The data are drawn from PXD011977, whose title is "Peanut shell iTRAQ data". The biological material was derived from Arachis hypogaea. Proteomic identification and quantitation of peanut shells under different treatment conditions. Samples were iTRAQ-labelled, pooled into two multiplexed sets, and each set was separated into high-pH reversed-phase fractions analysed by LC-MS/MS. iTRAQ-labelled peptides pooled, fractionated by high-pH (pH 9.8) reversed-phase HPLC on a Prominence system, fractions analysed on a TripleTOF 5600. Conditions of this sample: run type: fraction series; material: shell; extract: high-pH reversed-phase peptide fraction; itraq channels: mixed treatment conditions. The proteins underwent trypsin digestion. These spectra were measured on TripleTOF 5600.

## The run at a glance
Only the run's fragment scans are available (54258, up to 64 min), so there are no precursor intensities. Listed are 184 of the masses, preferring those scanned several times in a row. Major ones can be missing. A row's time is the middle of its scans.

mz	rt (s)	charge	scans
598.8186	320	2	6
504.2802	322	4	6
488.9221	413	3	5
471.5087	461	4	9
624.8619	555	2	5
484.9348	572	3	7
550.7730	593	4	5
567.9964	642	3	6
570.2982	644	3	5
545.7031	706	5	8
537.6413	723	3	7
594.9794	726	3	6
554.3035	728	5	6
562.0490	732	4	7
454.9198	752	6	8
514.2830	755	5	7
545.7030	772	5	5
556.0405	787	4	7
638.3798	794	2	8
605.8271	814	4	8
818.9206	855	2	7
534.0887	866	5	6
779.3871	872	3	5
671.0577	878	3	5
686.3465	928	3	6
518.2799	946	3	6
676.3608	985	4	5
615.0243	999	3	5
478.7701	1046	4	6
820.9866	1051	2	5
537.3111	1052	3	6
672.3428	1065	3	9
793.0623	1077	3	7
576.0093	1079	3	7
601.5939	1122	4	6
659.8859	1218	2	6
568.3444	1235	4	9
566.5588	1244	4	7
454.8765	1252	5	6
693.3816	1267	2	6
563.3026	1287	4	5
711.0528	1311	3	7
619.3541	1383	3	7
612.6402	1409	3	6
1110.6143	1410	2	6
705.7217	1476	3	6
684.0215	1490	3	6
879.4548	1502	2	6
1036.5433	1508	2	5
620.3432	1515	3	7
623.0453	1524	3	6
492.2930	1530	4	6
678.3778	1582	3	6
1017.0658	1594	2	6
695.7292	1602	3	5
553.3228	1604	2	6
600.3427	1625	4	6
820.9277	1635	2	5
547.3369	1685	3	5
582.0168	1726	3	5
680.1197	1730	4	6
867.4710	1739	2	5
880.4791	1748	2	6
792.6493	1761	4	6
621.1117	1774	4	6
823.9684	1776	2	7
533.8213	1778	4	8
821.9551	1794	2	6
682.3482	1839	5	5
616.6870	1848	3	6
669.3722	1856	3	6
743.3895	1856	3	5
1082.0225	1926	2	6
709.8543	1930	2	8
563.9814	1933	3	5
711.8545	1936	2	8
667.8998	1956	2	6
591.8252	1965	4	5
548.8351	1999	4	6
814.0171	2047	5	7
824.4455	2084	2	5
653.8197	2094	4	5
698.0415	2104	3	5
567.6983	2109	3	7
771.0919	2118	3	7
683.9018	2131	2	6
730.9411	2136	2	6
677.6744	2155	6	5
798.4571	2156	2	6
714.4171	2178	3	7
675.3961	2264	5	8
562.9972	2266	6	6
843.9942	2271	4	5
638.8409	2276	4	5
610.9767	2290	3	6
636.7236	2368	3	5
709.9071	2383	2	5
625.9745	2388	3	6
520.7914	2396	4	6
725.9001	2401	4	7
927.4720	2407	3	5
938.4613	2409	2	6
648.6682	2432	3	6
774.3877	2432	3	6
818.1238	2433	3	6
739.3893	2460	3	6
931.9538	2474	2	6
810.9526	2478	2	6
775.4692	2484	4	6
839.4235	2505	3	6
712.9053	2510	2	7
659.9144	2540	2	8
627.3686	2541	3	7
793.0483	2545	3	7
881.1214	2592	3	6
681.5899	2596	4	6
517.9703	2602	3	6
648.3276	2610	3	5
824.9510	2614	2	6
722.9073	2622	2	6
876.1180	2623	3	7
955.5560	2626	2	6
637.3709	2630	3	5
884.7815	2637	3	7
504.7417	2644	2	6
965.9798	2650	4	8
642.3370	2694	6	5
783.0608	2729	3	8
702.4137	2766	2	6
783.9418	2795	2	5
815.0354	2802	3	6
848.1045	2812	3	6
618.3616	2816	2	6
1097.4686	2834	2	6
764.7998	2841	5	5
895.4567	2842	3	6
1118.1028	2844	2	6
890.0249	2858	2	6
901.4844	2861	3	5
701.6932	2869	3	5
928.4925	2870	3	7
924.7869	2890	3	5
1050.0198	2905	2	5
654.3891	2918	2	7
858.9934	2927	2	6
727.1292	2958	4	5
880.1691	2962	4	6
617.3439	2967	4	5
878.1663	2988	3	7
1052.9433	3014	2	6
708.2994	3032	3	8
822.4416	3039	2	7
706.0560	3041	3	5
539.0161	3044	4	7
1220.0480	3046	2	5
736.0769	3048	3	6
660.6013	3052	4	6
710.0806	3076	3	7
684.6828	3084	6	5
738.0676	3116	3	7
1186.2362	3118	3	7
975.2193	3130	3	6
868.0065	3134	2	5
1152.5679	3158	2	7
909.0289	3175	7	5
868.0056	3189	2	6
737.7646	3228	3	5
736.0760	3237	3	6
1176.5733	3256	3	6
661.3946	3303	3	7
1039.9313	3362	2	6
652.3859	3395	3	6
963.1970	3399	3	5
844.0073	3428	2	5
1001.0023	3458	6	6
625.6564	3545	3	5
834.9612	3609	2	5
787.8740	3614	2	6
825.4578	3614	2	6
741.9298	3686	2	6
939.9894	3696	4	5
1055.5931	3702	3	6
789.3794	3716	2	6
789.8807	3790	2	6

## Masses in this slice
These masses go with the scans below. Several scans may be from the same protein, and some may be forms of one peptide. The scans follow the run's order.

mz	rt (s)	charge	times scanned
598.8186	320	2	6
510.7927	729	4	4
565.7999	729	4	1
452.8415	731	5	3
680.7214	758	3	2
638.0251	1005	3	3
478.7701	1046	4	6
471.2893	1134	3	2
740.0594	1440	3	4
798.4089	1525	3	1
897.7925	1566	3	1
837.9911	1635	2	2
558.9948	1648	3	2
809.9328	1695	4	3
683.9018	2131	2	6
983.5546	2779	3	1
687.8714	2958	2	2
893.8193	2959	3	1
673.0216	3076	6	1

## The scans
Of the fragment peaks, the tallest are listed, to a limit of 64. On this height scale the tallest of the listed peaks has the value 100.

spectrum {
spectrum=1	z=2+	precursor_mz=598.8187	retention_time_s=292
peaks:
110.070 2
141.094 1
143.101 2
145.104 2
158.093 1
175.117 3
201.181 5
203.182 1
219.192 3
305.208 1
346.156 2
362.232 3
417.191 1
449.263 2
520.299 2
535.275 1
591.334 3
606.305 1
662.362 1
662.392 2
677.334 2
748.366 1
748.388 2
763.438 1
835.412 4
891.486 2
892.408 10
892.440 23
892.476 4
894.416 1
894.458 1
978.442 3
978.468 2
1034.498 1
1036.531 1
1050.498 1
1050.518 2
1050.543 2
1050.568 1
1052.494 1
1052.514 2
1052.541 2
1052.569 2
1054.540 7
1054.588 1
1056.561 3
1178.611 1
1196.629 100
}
Assignments: 158.093 (y1-NH3) | 175.117 (y1) | 346.156 (y3-NH3) | 362.232 (b1) | 417.191 (y4-NH3) | 449.263 (b2) | 520.299 (b3) | 535.275 (y5) | 591.334 (b4) | 606.305 (y6) | 677.334 (y7) | 748.388 (y8) | 763.438 (b6) | 835.412 (y9) | 891.486 (b8) | 1196.629 (parent)
Peptide: [iTRAQ8plex]-GSAAATAGMR (prob. 90%)

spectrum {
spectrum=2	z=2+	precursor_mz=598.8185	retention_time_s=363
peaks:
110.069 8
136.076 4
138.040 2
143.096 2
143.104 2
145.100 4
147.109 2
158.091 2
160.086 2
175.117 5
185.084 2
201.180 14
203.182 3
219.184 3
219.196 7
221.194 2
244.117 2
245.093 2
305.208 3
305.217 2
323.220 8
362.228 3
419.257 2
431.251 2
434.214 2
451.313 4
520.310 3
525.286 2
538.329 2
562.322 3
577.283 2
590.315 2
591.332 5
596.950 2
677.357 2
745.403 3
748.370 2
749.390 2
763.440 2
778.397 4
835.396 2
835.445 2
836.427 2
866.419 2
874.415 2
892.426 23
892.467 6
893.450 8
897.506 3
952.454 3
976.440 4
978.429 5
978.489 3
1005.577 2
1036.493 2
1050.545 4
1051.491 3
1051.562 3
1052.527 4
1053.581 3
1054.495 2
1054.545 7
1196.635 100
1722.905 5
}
Same precursor as scan 1. Recurring here: that scan's b1, b3, b4, b6, y1, y8 and y9.
Assignments: 158.091 (y1-NH3) | 175.117 (y1) | 305.208 (intact tag) | 362.228 (b1) | 431.251 (b2-H2O) | 434.214 (y4) | 520.310 (b3) | 590.315 (parent-NH3²⁺) | 591.332 (b4) | 745.403 (b6-H2O) | 748.370 (y8) | 763.440 (b6) | 835.396 (y9)
Peptide: [iTRAQ8plex]-GSAAATAGMR (prob. 90%)

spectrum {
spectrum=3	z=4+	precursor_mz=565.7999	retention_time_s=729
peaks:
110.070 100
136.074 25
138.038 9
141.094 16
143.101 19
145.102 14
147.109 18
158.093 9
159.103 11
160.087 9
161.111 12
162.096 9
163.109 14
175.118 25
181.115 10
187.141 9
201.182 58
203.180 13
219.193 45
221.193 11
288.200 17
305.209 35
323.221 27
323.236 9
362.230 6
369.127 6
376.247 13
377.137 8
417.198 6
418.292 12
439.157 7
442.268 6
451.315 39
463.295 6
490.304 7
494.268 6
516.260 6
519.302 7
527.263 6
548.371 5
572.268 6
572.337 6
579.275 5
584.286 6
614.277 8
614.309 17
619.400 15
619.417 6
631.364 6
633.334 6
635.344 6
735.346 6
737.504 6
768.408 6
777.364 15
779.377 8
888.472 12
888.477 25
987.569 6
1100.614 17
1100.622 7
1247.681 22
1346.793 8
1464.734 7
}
Assignments: 110.070 (Imm-H) | 136.074 (Imm-Y) | 158.093 (y1-NH3) | 175.118 (y1) | 305.209 (intact tag) | 527.263 (y5) | 572.268 (y10-NH3²⁺) | 614.309 (y6) | 777.364 (y7) | 888.477 (b6) | 987.569 (b7) | 1100.622 (b8) | 1247.681 (b9) | 1346.793 (b10)
Peptide: [iTRAQ8plex]-SARPGDVLFVHYSGHGTR (prob. 99%)

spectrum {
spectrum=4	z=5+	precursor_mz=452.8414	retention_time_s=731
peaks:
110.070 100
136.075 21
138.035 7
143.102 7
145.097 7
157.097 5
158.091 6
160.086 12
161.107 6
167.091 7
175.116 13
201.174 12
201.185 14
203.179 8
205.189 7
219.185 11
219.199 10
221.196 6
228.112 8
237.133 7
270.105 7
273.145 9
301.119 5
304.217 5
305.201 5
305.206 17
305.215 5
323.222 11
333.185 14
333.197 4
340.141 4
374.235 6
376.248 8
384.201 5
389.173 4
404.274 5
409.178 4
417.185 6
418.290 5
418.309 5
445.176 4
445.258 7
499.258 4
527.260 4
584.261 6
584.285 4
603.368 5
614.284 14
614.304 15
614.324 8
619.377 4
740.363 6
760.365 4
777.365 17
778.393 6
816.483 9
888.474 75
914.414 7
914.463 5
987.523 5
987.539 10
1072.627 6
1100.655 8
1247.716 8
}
The same neutral mass as scan 3, at another charge and at about the same time. The peaks in common include scan 3's b6, y1, y5, y6 and y7.
Assignments: 110.070 (Imm-H) | 136.075 (Imm-Y) | 158.091 (y1-NH3) | 175.116 (y1) | 237.133 (int. VH) | 270.105 (int. PGD) | 333.185 (y3) | 384.201 (int. FVH) | 445.176 (int. HYSG) | 445.258 (b2-H2O) | 527.260 (y5) | 614.304 (y6) | 619.377 (b3) | 777.365 (y7) | 888.474 (b6) | 914.414 (y8) | 987.539 (b7) | 1072.627 (a8) | 1100.655 (b8) | 1247.716 (b9)
Peptide: [iTRAQ8plex]-SARPGDVLFVHYSGHGTR (prob. 99%)

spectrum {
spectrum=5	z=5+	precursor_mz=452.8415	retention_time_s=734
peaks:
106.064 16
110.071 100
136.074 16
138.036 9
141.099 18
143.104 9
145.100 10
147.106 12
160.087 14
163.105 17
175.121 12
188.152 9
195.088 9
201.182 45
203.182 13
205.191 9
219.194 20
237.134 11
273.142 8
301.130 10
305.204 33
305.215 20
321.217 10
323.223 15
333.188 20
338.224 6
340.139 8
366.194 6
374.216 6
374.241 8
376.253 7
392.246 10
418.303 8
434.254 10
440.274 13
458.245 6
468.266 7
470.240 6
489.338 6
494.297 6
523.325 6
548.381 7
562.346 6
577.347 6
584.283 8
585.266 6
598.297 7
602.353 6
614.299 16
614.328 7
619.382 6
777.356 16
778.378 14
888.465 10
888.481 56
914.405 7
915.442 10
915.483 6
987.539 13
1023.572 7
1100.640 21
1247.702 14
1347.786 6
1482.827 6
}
The same precursor as scan 4 and at about the same time. Shared peaks include that scan's b7, b8, b9, y1, y3, y6, y7 and y8.
Assignments: 110.071 (Imm-H) | 136.074 (Imm-Y) | 175.121 (y1) | 333.188 (y3) | 392.246 (b1) | 458.245 (y12³⁺) | 470.240 (y4) | 602.353 (b3-NH3) | 614.299 (y6) | 619.382 (b3) | 777.356 (y7) | 888.481 (b6) | 914.405 (y8) | 987.539 (b7) | 1100.640 (b8) | 1247.702 (b9)
Peptide: [iTRAQ8plex]-SARPGDVLFVHYSGHGTR (prob. 99%)

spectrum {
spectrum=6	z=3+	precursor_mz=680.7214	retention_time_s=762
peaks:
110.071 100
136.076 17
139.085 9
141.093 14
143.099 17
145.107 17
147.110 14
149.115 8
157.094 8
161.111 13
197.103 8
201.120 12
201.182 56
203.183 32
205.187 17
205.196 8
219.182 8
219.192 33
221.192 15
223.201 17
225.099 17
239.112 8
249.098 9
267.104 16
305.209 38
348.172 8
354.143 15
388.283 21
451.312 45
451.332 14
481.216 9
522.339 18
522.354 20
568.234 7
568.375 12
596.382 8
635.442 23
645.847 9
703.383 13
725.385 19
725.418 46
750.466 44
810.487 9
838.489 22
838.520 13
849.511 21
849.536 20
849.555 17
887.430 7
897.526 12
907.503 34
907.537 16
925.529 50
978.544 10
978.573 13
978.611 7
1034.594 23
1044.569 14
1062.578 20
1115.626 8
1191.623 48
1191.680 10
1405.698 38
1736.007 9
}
Assignments: 110.071 (Imm-H) | 136.076 (Imm-Y) | 197.103 (int. SH-CO) | 201.120 (int. LS) | 225.099 (int. SH) | 451.312 (y1) | 522.354 (y2) | 568.375 (a2) | 596.382 (b2) | 635.442 (y3) | 645.847 (b8²⁺) | 725.418 (b3) | 750.466 (y4) | 838.489 (b4) | 849.536 (y5) | 897.526 (a5) | 907.503 (b5-H2O) | 925.529 (b5) | 978.573 (y6) | 1034.594 (a6) | 1044.569 (b6-H2O) | 1062.578 (b6) | 1115.626 (y7) | 1191.623 (b7) | 1405.698 (b9)
Peptide: K[iTRAQ8plex]YELSHEVDLAK[iTRAQ8plex] (prob. 95%)

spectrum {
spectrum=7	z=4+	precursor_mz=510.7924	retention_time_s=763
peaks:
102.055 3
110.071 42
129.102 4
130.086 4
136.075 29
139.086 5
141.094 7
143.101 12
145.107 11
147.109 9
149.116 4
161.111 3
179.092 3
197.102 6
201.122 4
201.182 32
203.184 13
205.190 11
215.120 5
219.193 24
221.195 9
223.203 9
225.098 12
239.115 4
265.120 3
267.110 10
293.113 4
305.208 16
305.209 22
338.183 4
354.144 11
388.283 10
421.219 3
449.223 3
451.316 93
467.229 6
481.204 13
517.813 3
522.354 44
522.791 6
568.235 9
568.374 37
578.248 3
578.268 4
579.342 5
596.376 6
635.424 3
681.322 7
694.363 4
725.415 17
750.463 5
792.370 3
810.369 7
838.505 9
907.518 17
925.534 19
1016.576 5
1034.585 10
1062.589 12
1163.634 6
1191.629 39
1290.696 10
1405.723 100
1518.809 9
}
Same neutral mass as scan 6, at another charge and at about the same time. Recurring here: scan 6's b4, b5, b6, b7, b9, y1, y2 and y4.
Assignments: 102.055 (Imm-E) | 110.071 (Imm-H) | 136.075 (Imm-Y) | 197.102 (int. SH-CO) | 201.122 (int. LS) | 225.098 (int. SH) | 239.115 (int. HE-CO) | 265.120 (int. YE-CO) | 267.110 (int. HE) | 293.113 (int. YE) | 338.183 (int. LSH) | 451.316 (y1) | 481.204 (int. HEVD) | 522.354 (y2) | 522.791 (b6-H2O²⁺) | 568.374 (a2) | 579.342 (b2-NH3) | 596.376 (b2) | 694.363 (b9-H2O²⁺) | 725.415 (b3) | 750.463 (y4) | 838.505 (b4) | 907.518 (b5-H2O) | 925.534 (b5) | 1062.589 (b6) | 1163.634 (a7) | 1191.629 (b7) | 1290.696 (b8) | 1405.723 (b9) | 1518.809 (b10)
Peptide: K[iTRAQ8plex]YELSHEVDLAK[iTRAQ8plex] (prob. 60%); alternatively [iTRAQ8plex]-KYELSHEVDLAK[iTRAQ8plex] (prob. 35%)

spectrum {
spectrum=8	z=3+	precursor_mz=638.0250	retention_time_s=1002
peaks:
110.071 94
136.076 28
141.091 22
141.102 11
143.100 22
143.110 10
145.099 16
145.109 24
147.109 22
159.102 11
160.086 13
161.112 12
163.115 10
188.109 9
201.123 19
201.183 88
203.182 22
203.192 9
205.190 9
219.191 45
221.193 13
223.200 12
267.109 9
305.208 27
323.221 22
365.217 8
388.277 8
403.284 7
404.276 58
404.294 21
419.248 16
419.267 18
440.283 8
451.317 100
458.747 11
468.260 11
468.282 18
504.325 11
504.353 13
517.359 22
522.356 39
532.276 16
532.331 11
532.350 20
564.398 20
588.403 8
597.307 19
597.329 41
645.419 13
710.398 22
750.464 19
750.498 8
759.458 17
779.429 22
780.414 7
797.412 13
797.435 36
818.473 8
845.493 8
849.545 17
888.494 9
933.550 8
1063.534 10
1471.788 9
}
Against scan 6, the neutral mass is about 128.09 Da lighter. Recurring here: scan 6's y1, y2, y4 and y5. Shifted by that mass: scan 6's b2 to 468.282 (b1 here), b3 to 597.329 (b2 here), b4 to 710.398 (b3 here), b5 to 797.435 (b4 here), b7 to 1063.534 (b6 here).
Assignments: 110.071 (Imm-H) | 136.076 (Imm-Y) | 440.283 (a1) | 451.317 (y1) | 458.747 (b5-H2O²⁺) | 468.282 (b1) | 522.356 (y2) | 532.276 (b6²⁺) | 597.329 (b2) | 710.398 (b3) | 750.464 (y4) | 779.429 (b4-H2O) | 797.435 (b4) | 849.545 (y5) | 1063.534 (b6)
Peptide: [iTRAQ8plex]-YELSHEVDLAK[iTRAQ8plex] (prob. 99%)

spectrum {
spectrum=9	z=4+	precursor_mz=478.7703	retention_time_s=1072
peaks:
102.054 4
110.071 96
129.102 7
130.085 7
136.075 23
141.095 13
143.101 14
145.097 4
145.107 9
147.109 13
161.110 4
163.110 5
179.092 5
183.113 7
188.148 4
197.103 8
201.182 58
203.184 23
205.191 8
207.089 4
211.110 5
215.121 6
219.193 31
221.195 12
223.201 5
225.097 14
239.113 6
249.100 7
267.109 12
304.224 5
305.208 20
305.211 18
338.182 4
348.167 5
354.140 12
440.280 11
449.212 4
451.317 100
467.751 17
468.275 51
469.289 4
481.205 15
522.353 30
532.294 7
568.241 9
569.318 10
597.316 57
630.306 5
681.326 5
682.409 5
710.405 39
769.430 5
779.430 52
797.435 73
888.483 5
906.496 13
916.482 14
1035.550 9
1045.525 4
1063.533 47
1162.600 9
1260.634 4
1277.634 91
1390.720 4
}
Same neutral mass as scan 8, at another charge. The peaks in common include scan 8's b1, b2, b3, b4, b6, y1 and y2.
Assignments: 102.054 (Imm-E) | 110.071 (Imm-H) | 136.075 (Imm-Y) | 197.103 (int. SH-CO) | 207.089 (int. SH-H2O) | 225.097 (int. SH) | 239.113 (int. HE-CO) | 249.100 (int. HE-H2O) | 267.109 (int. HE) | 305.211 (intact tag) | 338.182 (int. LSH) | 354.140 (int. SHE) | 440.280 (a1) | 451.317 (y1) | 467.751 (b5²⁺) | 468.275 (b1) | 481.205 (int. HEVD) | 522.353 (y2) | 569.318 (a2) | 597.316 (b2) | 630.306 (b8-H2O²⁺) | 682.409 (a3) | 710.405 (b3) | 779.430 (b4-H2O) | 797.435 (b4) | 916.482 (b5-H2O) | 1045.525 (b6-H2O) | 1063.533 (b6) | 1162.600 (b7) | 1277.634 (b8) | 1390.720 (b9)
Peptide: [iTRAQ8plex]-YELSHEVDLAK[iTRAQ8plex] (prob. 99%)

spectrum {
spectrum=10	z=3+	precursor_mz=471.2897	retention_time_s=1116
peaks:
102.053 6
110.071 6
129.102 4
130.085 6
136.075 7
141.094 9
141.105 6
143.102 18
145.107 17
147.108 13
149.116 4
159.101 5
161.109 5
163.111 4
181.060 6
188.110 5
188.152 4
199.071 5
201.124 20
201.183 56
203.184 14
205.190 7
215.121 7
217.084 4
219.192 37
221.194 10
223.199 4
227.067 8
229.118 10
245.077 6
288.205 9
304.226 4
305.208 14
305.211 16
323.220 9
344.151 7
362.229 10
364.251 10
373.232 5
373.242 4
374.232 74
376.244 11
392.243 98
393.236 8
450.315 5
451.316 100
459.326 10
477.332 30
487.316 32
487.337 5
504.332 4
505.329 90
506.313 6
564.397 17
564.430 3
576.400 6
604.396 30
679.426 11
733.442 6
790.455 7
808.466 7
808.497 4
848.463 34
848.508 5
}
Assignments: 102.053 (Imm-E) | 201.124 (int. VE-CO) | 227.067 (int. ED-H2O) | 229.118 (int. VE) | 245.077 (int. ED) | 305.211 (intact tag) | 364.251 (a1) | 392.243 (b1) | 451.316 (y1) | 477.332 (a2) | 487.316 (b2-H2O) | 505.329 (b2) | 564.397 (y2) | 576.400 (a3) | 604.396 (b3) | 679.426 (y3) | 733.442 (b4) | 790.455 (y4-H2O) | 808.466 (y4) | 848.463 (b5)
Peptide: [iTRAQ8plex]-SIVEDLK[iTRAQ8plex] (prob. 85%); alternatively [iTRAQ8plex]-SLVEDIK[iTRAQ8plex] (prob. 5%)

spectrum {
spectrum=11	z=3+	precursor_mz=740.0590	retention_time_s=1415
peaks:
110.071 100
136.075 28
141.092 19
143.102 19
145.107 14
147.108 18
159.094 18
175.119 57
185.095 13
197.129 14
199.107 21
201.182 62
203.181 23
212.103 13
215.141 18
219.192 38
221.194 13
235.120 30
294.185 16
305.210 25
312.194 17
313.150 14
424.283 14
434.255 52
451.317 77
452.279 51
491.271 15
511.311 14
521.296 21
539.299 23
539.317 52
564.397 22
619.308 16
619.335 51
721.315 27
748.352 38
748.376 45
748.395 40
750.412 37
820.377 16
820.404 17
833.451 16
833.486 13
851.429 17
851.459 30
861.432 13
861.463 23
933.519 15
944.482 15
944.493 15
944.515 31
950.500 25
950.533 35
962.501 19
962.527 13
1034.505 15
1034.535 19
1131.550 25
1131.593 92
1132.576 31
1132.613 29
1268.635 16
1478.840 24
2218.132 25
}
Assignments: 110.071 (Imm-H) | 159.094 (Imm-W) | 175.119 (y1) | 294.185 (int. PTI-H2O) | 312.194 (int. PTI) | 313.150 (int. PNT) | 424.283 (a1) | 452.279 (b1) | 511.311 (a2) | 521.296 (b2-H2O) | 539.317 (b2) | 721.315 (y6) | 750.412 (b4) | 820.404 (y7) | 833.451 (b5-H2O) | 851.459 (b5) | 950.533 (b6) | 1034.535 (y9) | 1131.593 (y10) | 1268.635 (y11)
Peptide: [iTRAQ8plex]-FSPNTVHPTIVSASWDR (prob. 99%)

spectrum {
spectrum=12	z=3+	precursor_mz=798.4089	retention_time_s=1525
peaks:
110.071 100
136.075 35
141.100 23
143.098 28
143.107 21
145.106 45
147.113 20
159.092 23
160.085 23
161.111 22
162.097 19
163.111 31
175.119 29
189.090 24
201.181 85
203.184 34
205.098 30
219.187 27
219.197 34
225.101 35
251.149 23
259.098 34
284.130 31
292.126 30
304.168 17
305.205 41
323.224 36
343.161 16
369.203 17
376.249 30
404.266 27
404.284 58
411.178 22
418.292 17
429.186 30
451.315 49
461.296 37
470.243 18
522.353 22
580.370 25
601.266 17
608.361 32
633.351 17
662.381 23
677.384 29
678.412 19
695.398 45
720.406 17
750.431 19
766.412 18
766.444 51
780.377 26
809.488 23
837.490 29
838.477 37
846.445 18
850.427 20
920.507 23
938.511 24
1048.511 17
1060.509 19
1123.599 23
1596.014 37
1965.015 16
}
Assignments: 110.071 (Imm-H) | 159.092 (Imm-W) | 205.098 (y1) | 292.126 (y2) | 404.284 (b1) | 411.178 (y3-H2O) | 429.186 (y3) | 461.296 (b2) | 580.370 (a3) | 608.361 (b3) | 677.384 (b4-H2O) | 695.398 (b4) | 766.444 (b5) | 780.377 (y6) | 837.490 (b6) | 920.507 (b7-H2O) | 938.511 (b7) | 1123.599 (b9) | 1965.015 (b16)
Peptide: [iTRAQ8plex]-VGFSAATGQQFQSHTLHSW (prob. 99%)

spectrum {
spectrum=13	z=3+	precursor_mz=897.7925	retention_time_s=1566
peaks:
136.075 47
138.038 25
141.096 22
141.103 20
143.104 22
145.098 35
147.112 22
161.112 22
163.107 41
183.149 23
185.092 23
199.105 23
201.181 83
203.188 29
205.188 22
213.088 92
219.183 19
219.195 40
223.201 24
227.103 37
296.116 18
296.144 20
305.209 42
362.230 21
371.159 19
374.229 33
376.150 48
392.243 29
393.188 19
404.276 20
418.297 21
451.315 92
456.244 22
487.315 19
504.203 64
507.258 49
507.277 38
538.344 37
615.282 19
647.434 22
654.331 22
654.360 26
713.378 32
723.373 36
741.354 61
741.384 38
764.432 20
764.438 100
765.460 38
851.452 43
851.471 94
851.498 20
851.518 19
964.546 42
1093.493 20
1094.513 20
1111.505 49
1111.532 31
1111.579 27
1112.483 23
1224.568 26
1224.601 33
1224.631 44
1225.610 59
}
Assignments: 136.075 (Imm-Y) | 305.209 (intact tag) | 376.150 (int. PDY) | 392.243 (b1) | 451.315 (y1) | 504.203 (int. PDYQ) | 507.277 (b2) | 538.344 (y2) | 654.331 (b3) | 723.373 (b4-H2O) | 741.384 (b4) | 764.438 (y4) | 851.471 (y5) | 964.546 (y6) | 1093.493 (b8-H2O) | 1111.532 (b8) | 1224.601 (b9)
Peptide: [iTRAQ8plex]-SDFSPESGLPDYQISPESK[iTRAQ8plex] (prob. 99%)

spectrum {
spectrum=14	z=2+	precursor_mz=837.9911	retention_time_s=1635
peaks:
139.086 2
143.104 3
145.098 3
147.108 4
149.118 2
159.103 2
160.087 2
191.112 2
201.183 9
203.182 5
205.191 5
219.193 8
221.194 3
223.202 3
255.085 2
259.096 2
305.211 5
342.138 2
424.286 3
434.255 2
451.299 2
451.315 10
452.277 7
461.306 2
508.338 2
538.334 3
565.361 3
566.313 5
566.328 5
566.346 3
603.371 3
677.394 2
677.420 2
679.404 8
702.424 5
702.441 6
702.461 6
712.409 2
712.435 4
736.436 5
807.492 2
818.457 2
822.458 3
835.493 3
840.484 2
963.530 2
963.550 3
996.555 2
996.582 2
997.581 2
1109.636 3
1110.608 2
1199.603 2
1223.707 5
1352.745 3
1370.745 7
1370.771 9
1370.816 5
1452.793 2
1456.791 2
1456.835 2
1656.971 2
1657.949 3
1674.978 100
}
Assignments: 305.211 (intact tag) | 424.286 (a1) | 451.315 (y1) | 452.277 (b1) | 508.338 (y2) | 538.334 (a2) | 565.361 (y3) | 566.328 (b2) | 679.404 (b3) | 712.435 (y4) | 736.436 (b4) | 818.457 (b5-NH3) | 835.493 (b5) | 840.484 (y5) | 963.550 (b6) | 996.582 (y7) | 1110.608 (b7) | 1223.707 (y9) | 1674.978 (parent)
Peptide: [iTRAQ8plex]-FNIGVQFGGK[iTRAQ8plex] (prob. 99%)

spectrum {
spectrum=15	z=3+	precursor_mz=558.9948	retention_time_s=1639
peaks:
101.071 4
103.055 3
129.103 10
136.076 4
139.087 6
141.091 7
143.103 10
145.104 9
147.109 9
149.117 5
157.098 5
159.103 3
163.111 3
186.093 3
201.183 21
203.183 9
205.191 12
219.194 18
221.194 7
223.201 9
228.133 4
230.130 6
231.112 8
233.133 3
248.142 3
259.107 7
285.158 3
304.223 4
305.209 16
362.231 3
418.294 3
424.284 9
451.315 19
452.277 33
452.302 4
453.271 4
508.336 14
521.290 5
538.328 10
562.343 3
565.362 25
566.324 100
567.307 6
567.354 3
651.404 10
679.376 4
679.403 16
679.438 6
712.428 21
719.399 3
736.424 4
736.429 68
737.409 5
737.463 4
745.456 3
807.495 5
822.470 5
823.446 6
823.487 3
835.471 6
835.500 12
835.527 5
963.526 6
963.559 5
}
The same neutral mass as scan 14, at another charge and at about the same time. The peaks in common include scan 14's b3, b4, b5, b6, y1, y2, y3 and y4.
Assignments: 101.071 (Imm-Q) | 129.103 (int. GV-CO) | 157.098 (int. GV) | 228.133 (int. NI) | 285.158 (int. NIG) | 424.284 (a1) | 451.315 (y1) | 452.277 (b1) | 508.336 (y2) | 538.328 (a2) | 565.362 (y3) | 566.324 (b2) | 651.404 (a3) | 679.403 (b3) | 712.428 (y4) | 719.399 (b4-NH3) | 736.429 (b4) | 823.446 (y5-NH3) | 835.500 (b5) | 963.559 (b6)
Peptide: [iTRAQ8plex]-FNIGVQFGGK[iTRAQ8plex] (prob. 99%)

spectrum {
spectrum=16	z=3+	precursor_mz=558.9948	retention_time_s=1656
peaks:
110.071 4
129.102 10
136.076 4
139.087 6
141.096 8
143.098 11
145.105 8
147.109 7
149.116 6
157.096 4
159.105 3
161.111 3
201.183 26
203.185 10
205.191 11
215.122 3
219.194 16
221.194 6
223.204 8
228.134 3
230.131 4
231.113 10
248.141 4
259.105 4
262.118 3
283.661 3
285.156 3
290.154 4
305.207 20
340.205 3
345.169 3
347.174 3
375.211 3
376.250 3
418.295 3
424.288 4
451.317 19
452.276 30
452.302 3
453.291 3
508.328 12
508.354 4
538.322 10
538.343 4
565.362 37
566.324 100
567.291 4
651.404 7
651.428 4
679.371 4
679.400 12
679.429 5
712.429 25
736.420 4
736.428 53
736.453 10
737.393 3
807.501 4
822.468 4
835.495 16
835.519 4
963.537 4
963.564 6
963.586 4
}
The same precursor as scan 15 and at about the same time. Shared peaks include scan 15's b2, b3, b4, b5, b6, y1, y3 and y4.
Assignments: 129.102 (int. GV-CO) | 157.096 (int. GV) | 228.134 (int. NI) | 262.118 (int. FGG) | 285.156 (int. NIG) | 424.288 (a1) | 451.317 (y1) | 452.276 (b1) | 538.322 (a2) | 565.362 (y3) | 566.324 (b2) | 651.404 (a3) | 679.400 (b3) | 712.429 (y4) | 736.428 (b4) | 807.501 (a5) | 835.495 (b5) | 963.564 (b6)
Peptide: [iTRAQ8plex]-FNIGVQFGGK[iTRAQ8plex] (prob. 99%)

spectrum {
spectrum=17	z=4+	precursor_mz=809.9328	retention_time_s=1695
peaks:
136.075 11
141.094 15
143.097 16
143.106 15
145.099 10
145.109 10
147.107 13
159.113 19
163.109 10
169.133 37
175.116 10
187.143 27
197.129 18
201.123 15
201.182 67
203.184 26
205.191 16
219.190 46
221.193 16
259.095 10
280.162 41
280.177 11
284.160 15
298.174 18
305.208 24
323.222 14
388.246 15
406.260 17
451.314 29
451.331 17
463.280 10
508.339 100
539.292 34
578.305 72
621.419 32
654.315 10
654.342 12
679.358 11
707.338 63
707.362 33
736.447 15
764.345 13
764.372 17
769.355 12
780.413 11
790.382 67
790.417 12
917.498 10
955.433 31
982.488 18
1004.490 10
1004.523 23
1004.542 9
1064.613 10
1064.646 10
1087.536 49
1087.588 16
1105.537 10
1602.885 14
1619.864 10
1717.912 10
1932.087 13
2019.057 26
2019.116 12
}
Assignments: 280.162 (int. TPV-H2O) | 298.174 (int. TPV) | 406.260 (b1) | 451.314 (y1) | 463.280 (b2) | 508.339 (y2) | 578.305 (b3) | 621.419 (y3) | 707.362 (b4) | 736.447 (y4) | 790.382 (b5-H2O) | 1004.523 (b7) | 1064.613 (y8) | 1087.536 (b8-H2O) | 1602.885 (y13) | 1717.912 (y14) | 2019.057 (y17)
Peptide: [iTRAQ8plex]-TGDETPVTISVDDGIRPN[Deamidated]ASVADLGK[iTRAQ8plex] (prob. 65%); alternatively [iTRAQ8plex]-TGDETPVTISVDDGIRPNASVADLGK[iTRAQ8plex] isolated at M+1 (prob. 25%)

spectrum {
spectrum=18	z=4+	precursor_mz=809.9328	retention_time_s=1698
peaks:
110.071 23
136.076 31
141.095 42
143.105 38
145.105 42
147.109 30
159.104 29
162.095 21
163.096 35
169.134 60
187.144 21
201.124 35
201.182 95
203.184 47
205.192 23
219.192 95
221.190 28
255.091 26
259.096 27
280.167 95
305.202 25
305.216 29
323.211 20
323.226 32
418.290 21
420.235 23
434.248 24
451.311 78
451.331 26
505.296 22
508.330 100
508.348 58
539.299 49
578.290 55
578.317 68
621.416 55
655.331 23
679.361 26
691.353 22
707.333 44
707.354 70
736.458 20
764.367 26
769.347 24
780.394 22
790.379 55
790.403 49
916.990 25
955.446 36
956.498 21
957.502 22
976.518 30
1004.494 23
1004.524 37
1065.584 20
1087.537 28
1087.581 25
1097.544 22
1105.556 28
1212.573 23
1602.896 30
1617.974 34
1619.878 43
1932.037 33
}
Assignments: 305.216 (intact tag) | 451.311 (y1) | 508.348 (y2) | 578.317 (b3) | 621.416 (y3) | 679.361 (a4) | 707.354 (b4) | 736.458 (y4) | 790.379 (b5-H2O) | 916.990 (y15²⁺) | 957.502 (y16-H2O²⁺) | 1004.524 (b7) | 1087.537 (b8-H2O) | 1105.556 (b8) | 1602.896 (y13) | 1932.037 (y16)
Peptide: [iTRAQ8plex]-TGDETPVTISVDDGIRPN[Deamidated]ASVADLGK[iTRAQ8plex] (prob. 70%)

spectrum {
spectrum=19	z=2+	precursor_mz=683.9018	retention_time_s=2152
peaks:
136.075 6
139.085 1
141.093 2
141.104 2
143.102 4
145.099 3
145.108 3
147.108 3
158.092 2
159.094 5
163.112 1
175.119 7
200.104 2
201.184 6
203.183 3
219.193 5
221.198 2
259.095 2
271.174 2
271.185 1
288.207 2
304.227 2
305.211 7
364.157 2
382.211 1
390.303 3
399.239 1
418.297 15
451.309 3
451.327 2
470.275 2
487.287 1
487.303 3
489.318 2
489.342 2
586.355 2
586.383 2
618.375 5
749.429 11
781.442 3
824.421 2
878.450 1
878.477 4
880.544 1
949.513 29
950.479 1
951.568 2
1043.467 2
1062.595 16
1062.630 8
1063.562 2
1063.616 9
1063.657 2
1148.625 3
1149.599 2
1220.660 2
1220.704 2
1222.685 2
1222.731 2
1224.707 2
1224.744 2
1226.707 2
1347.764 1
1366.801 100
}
Assignments: 136.075 (Imm-Y) | 158.092 (y1-NH3) | 175.119 (y1) | 271.174 (y2-NH3) | 288.207 (y2) | 305.211 (intact tag) | 390.303 (a1) | 399.239 (y3-NH3) | 418.297 (b1) | 470.275 (y4-NH3) | 487.303 (y4) | 489.342 (b2) | 618.375 (b3) | 749.429 (y6) | 781.442 (b4) | 878.477 (y7) | 949.513 (y8) | 1062.595 (b7-NH3) | 1366.801 (parent)
Peptide: [iTRAQ8plex]-IAEYVAQLR (prob. 99%)

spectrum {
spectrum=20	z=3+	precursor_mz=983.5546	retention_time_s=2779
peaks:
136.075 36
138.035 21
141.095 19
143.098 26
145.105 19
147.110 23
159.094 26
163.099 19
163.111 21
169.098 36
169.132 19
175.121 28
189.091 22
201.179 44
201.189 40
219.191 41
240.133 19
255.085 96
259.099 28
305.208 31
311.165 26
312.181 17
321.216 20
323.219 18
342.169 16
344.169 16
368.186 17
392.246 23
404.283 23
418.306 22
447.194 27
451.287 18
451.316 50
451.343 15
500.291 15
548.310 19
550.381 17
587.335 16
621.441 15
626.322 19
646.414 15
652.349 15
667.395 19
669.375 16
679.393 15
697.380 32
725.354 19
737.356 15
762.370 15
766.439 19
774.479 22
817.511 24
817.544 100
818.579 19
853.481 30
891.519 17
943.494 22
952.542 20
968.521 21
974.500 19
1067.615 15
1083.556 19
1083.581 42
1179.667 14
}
Assignments: 392.246 (b1) | 451.316 (y1) | 550.381 (y2) | 697.380 (b4) | 817.544 (y5) | 853.481 (b6) | 952.542 (b7)
Peptide: [iTRAQ8plex]-SFSAVGVDPAIM[Oxidation]GVGPAAAIPVAVK[iTRAQ8plex] (prob. 90%)

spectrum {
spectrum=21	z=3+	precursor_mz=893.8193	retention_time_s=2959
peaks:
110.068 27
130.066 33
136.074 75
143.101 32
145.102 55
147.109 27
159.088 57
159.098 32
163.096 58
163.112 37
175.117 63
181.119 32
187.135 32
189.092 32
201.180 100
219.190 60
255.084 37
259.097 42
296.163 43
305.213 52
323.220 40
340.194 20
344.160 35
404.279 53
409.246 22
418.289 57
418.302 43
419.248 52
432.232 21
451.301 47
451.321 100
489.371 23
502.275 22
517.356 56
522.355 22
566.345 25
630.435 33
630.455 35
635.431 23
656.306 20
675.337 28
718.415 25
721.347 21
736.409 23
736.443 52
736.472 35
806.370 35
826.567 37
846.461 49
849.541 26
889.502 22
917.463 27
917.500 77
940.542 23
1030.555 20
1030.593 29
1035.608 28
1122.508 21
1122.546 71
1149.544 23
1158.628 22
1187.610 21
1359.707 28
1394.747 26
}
Assignments: 305.213 (intact tag) | 404.279 (b1) | 451.321 (y1) | 566.345 (y2) | 718.415 (b4) | 736.443 (y4) | 846.461 (b6) | 849.541 (y5) | 889.502 (a7) | 917.500 (b7) | 1030.593 (b8) | 1035.608 (y6) | 1158.628 (b9) | 1359.707 (b12)
Peptide: [iTRAQ8plex]-VNAEGAALQGSGWVWLGLDK[iTRAQ8plex] (prob. 90%)

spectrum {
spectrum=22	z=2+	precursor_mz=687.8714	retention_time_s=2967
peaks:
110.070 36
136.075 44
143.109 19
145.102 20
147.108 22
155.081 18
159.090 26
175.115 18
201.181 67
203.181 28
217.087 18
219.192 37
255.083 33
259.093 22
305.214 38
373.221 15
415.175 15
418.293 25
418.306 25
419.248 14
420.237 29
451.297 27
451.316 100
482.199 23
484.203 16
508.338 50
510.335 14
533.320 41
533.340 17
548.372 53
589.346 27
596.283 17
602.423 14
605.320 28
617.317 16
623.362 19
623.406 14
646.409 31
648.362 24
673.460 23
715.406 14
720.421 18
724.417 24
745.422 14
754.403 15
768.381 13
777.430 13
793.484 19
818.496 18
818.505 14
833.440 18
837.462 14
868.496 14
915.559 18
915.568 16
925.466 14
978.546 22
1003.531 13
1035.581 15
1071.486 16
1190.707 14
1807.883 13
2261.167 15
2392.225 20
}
Assignments: -
Peptide: no confident match

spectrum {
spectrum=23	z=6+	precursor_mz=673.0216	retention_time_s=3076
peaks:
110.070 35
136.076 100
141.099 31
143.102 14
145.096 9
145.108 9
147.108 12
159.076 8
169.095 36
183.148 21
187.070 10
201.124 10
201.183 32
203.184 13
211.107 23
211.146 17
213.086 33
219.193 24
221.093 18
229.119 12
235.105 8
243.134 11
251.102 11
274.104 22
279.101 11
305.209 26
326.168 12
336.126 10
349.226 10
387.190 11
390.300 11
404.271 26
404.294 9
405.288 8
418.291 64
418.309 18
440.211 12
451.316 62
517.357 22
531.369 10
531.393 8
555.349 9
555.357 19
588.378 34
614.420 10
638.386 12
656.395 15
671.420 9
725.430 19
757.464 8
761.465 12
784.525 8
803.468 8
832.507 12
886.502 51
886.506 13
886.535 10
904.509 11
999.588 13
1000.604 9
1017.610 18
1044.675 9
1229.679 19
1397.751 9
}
Assignments: 110.070 (Imm-H) | 136.076 (Imm-Y) | 274.104 (int. SGE) | 305.209 (intact tag) | 326.168 (int. LPD) | 390.300 (a1) | 418.291 (b1) | 440.211 (int. PDLN) | 451.316 (y1) | 555.357 (b2) | 588.378 (y2) | 638.386 (b3-H2O) | 656.395 (b3) | 725.430 (y3) | 803.468 (b4) | 886.506 (b5-H2O) | 904.509 (b5) | 999.588 (b6-H2O) | 1017.610 (b6) | 1229.679 (b8) | 1397.751 (y9)
Peptide: [iTRAQ8plex]-LHTFTLPDLNYDYGALEPAISGEIMEIHHK[iTRAQ8plex] (prob. 90%)

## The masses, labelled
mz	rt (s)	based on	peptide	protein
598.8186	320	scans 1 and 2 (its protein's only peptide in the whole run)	[iTRAQ8plex]-GSAAATAGMR	MLO (rests on one peptide)
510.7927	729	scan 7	K[iTRAQ8plex]YELSHEVDLAK[iTRAQ8plex] (site uncertain)	Legume lectin domain-containing protein (A0A445BCT0)
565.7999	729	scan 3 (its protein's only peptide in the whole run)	[iTRAQ8plex]-SARPGDVLFVHYSGHGTR	Peptidase C14 caspase domain-containing protein (A0A445AYU9) (rests on one peptide)
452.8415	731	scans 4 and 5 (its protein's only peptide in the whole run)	[iTRAQ8plex]-SARPGDVLFVHYSGHGTR	Peptidase C14 caspase domain-containing protein (A0A445AYU9) (rests on one peptide)
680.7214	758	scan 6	K[iTRAQ8plex]YELSHEVDLAK[iTRAQ8plex]	Legume lectin domain-containing protein (A0A445BCT0)
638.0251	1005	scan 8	[iTRAQ8plex]-YELSHEVDLAK[iTRAQ8plex]	Legume lectin domain-containing protein (A0A445BCT0)
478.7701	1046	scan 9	[iTRAQ8plex]-YELSHEVDLAK[iTRAQ8plex]	Legume lectin domain-containing protein (A0A445BCT0)
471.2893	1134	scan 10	[iTRAQ8plex]-SIVEDLK[iTRAQ8plex]	Uncharacterized protein (A0A444Z0X7)
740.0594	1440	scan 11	[iTRAQ8plex]-FSPNTVHPTIVSASWDR	Uncharacterized protein (A0A444Z0X7)
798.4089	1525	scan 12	[iTRAQ8plex]-VGFSAATGQQFQSHTLHSW	Legume lectin domain-containing protein (A0A445BCT0)
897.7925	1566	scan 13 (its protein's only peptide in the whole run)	[iTRAQ8plex]-SDFSPESGLPDYQISPESK[iTRAQ8plex]	Nuclear pore complex protein NUP35 (A0A445E5I6) (rests on one peptide)
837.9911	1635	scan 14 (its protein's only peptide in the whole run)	[iTRAQ8plex]-FNIGVQFGGK[iTRAQ8plex]	Alpha-carbonic anhydrase domain-containing protein (A0A445E7P8) (rests on one peptide)
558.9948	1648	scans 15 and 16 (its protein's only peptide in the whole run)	[iTRAQ8plex]-FNIGVQFGGK[iTRAQ8plex]	Alpha-carbonic anhydrase domain-containing protein (A0A445E7P8) (rests on one peptide)
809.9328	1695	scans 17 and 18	[iTRAQ8plex]-TGDETPVTISVDDGIRPN[Deamidated]ASVADLGK[iTRAQ8plex] (uncertain)	PKT, if the peptide is right
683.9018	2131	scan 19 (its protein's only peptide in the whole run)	[iTRAQ8plex]-IAEYVAQLR	Ferritin (A0A444YDN1) (rests on one peptide)
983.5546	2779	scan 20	[iTRAQ8plex]-SFSAVGVDPAIM[Oxidation]GVGPAAAIPVAVK[iTRAQ8plex]	PKT
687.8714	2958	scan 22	no label	-
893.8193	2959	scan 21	[iTRAQ8plex]-VNAEGAALQGSGWVWLGLDK[iTRAQ8plex]	Superoxide dismutase (A0A445B5S3)
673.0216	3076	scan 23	[iTRAQ8plex]-LHTFTLPDLNYDYGALEPAISGEIMEIHHK[iTRAQ8plex]	Superoxide dismutase (A0A445B5S3)

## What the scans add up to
- Scans 6, 7, 8, 9 and 12: 3 peptides of Legume lectin domain-containing protein (Ahy_A09g041451, A0A445BCT0). These scans cover residues 216-227 and 235-253 of its 278 residues.
- Scans 10 and 11: 2 peptides of Uncharacterized protein (Ahy_B05g075272, A0A444Z0X7). These scans cover residues 157-173 and 266-272 of its 775 residues.
- Scans 17 and 20: 2 peptides of acetyl-CoA C-acyltransferase (PKT, A0A0R4UXQ1). These scans cover residues 251-276 and 323-347 of its 463 residues. Scan 18 may belong here too.
- Scans 21 and 23: 2 peptides of Superoxide dismutase (Ahy_A10g048729, A0A445B5S3). These scans cover residues 34-63 and 149-168 of its 237 residues.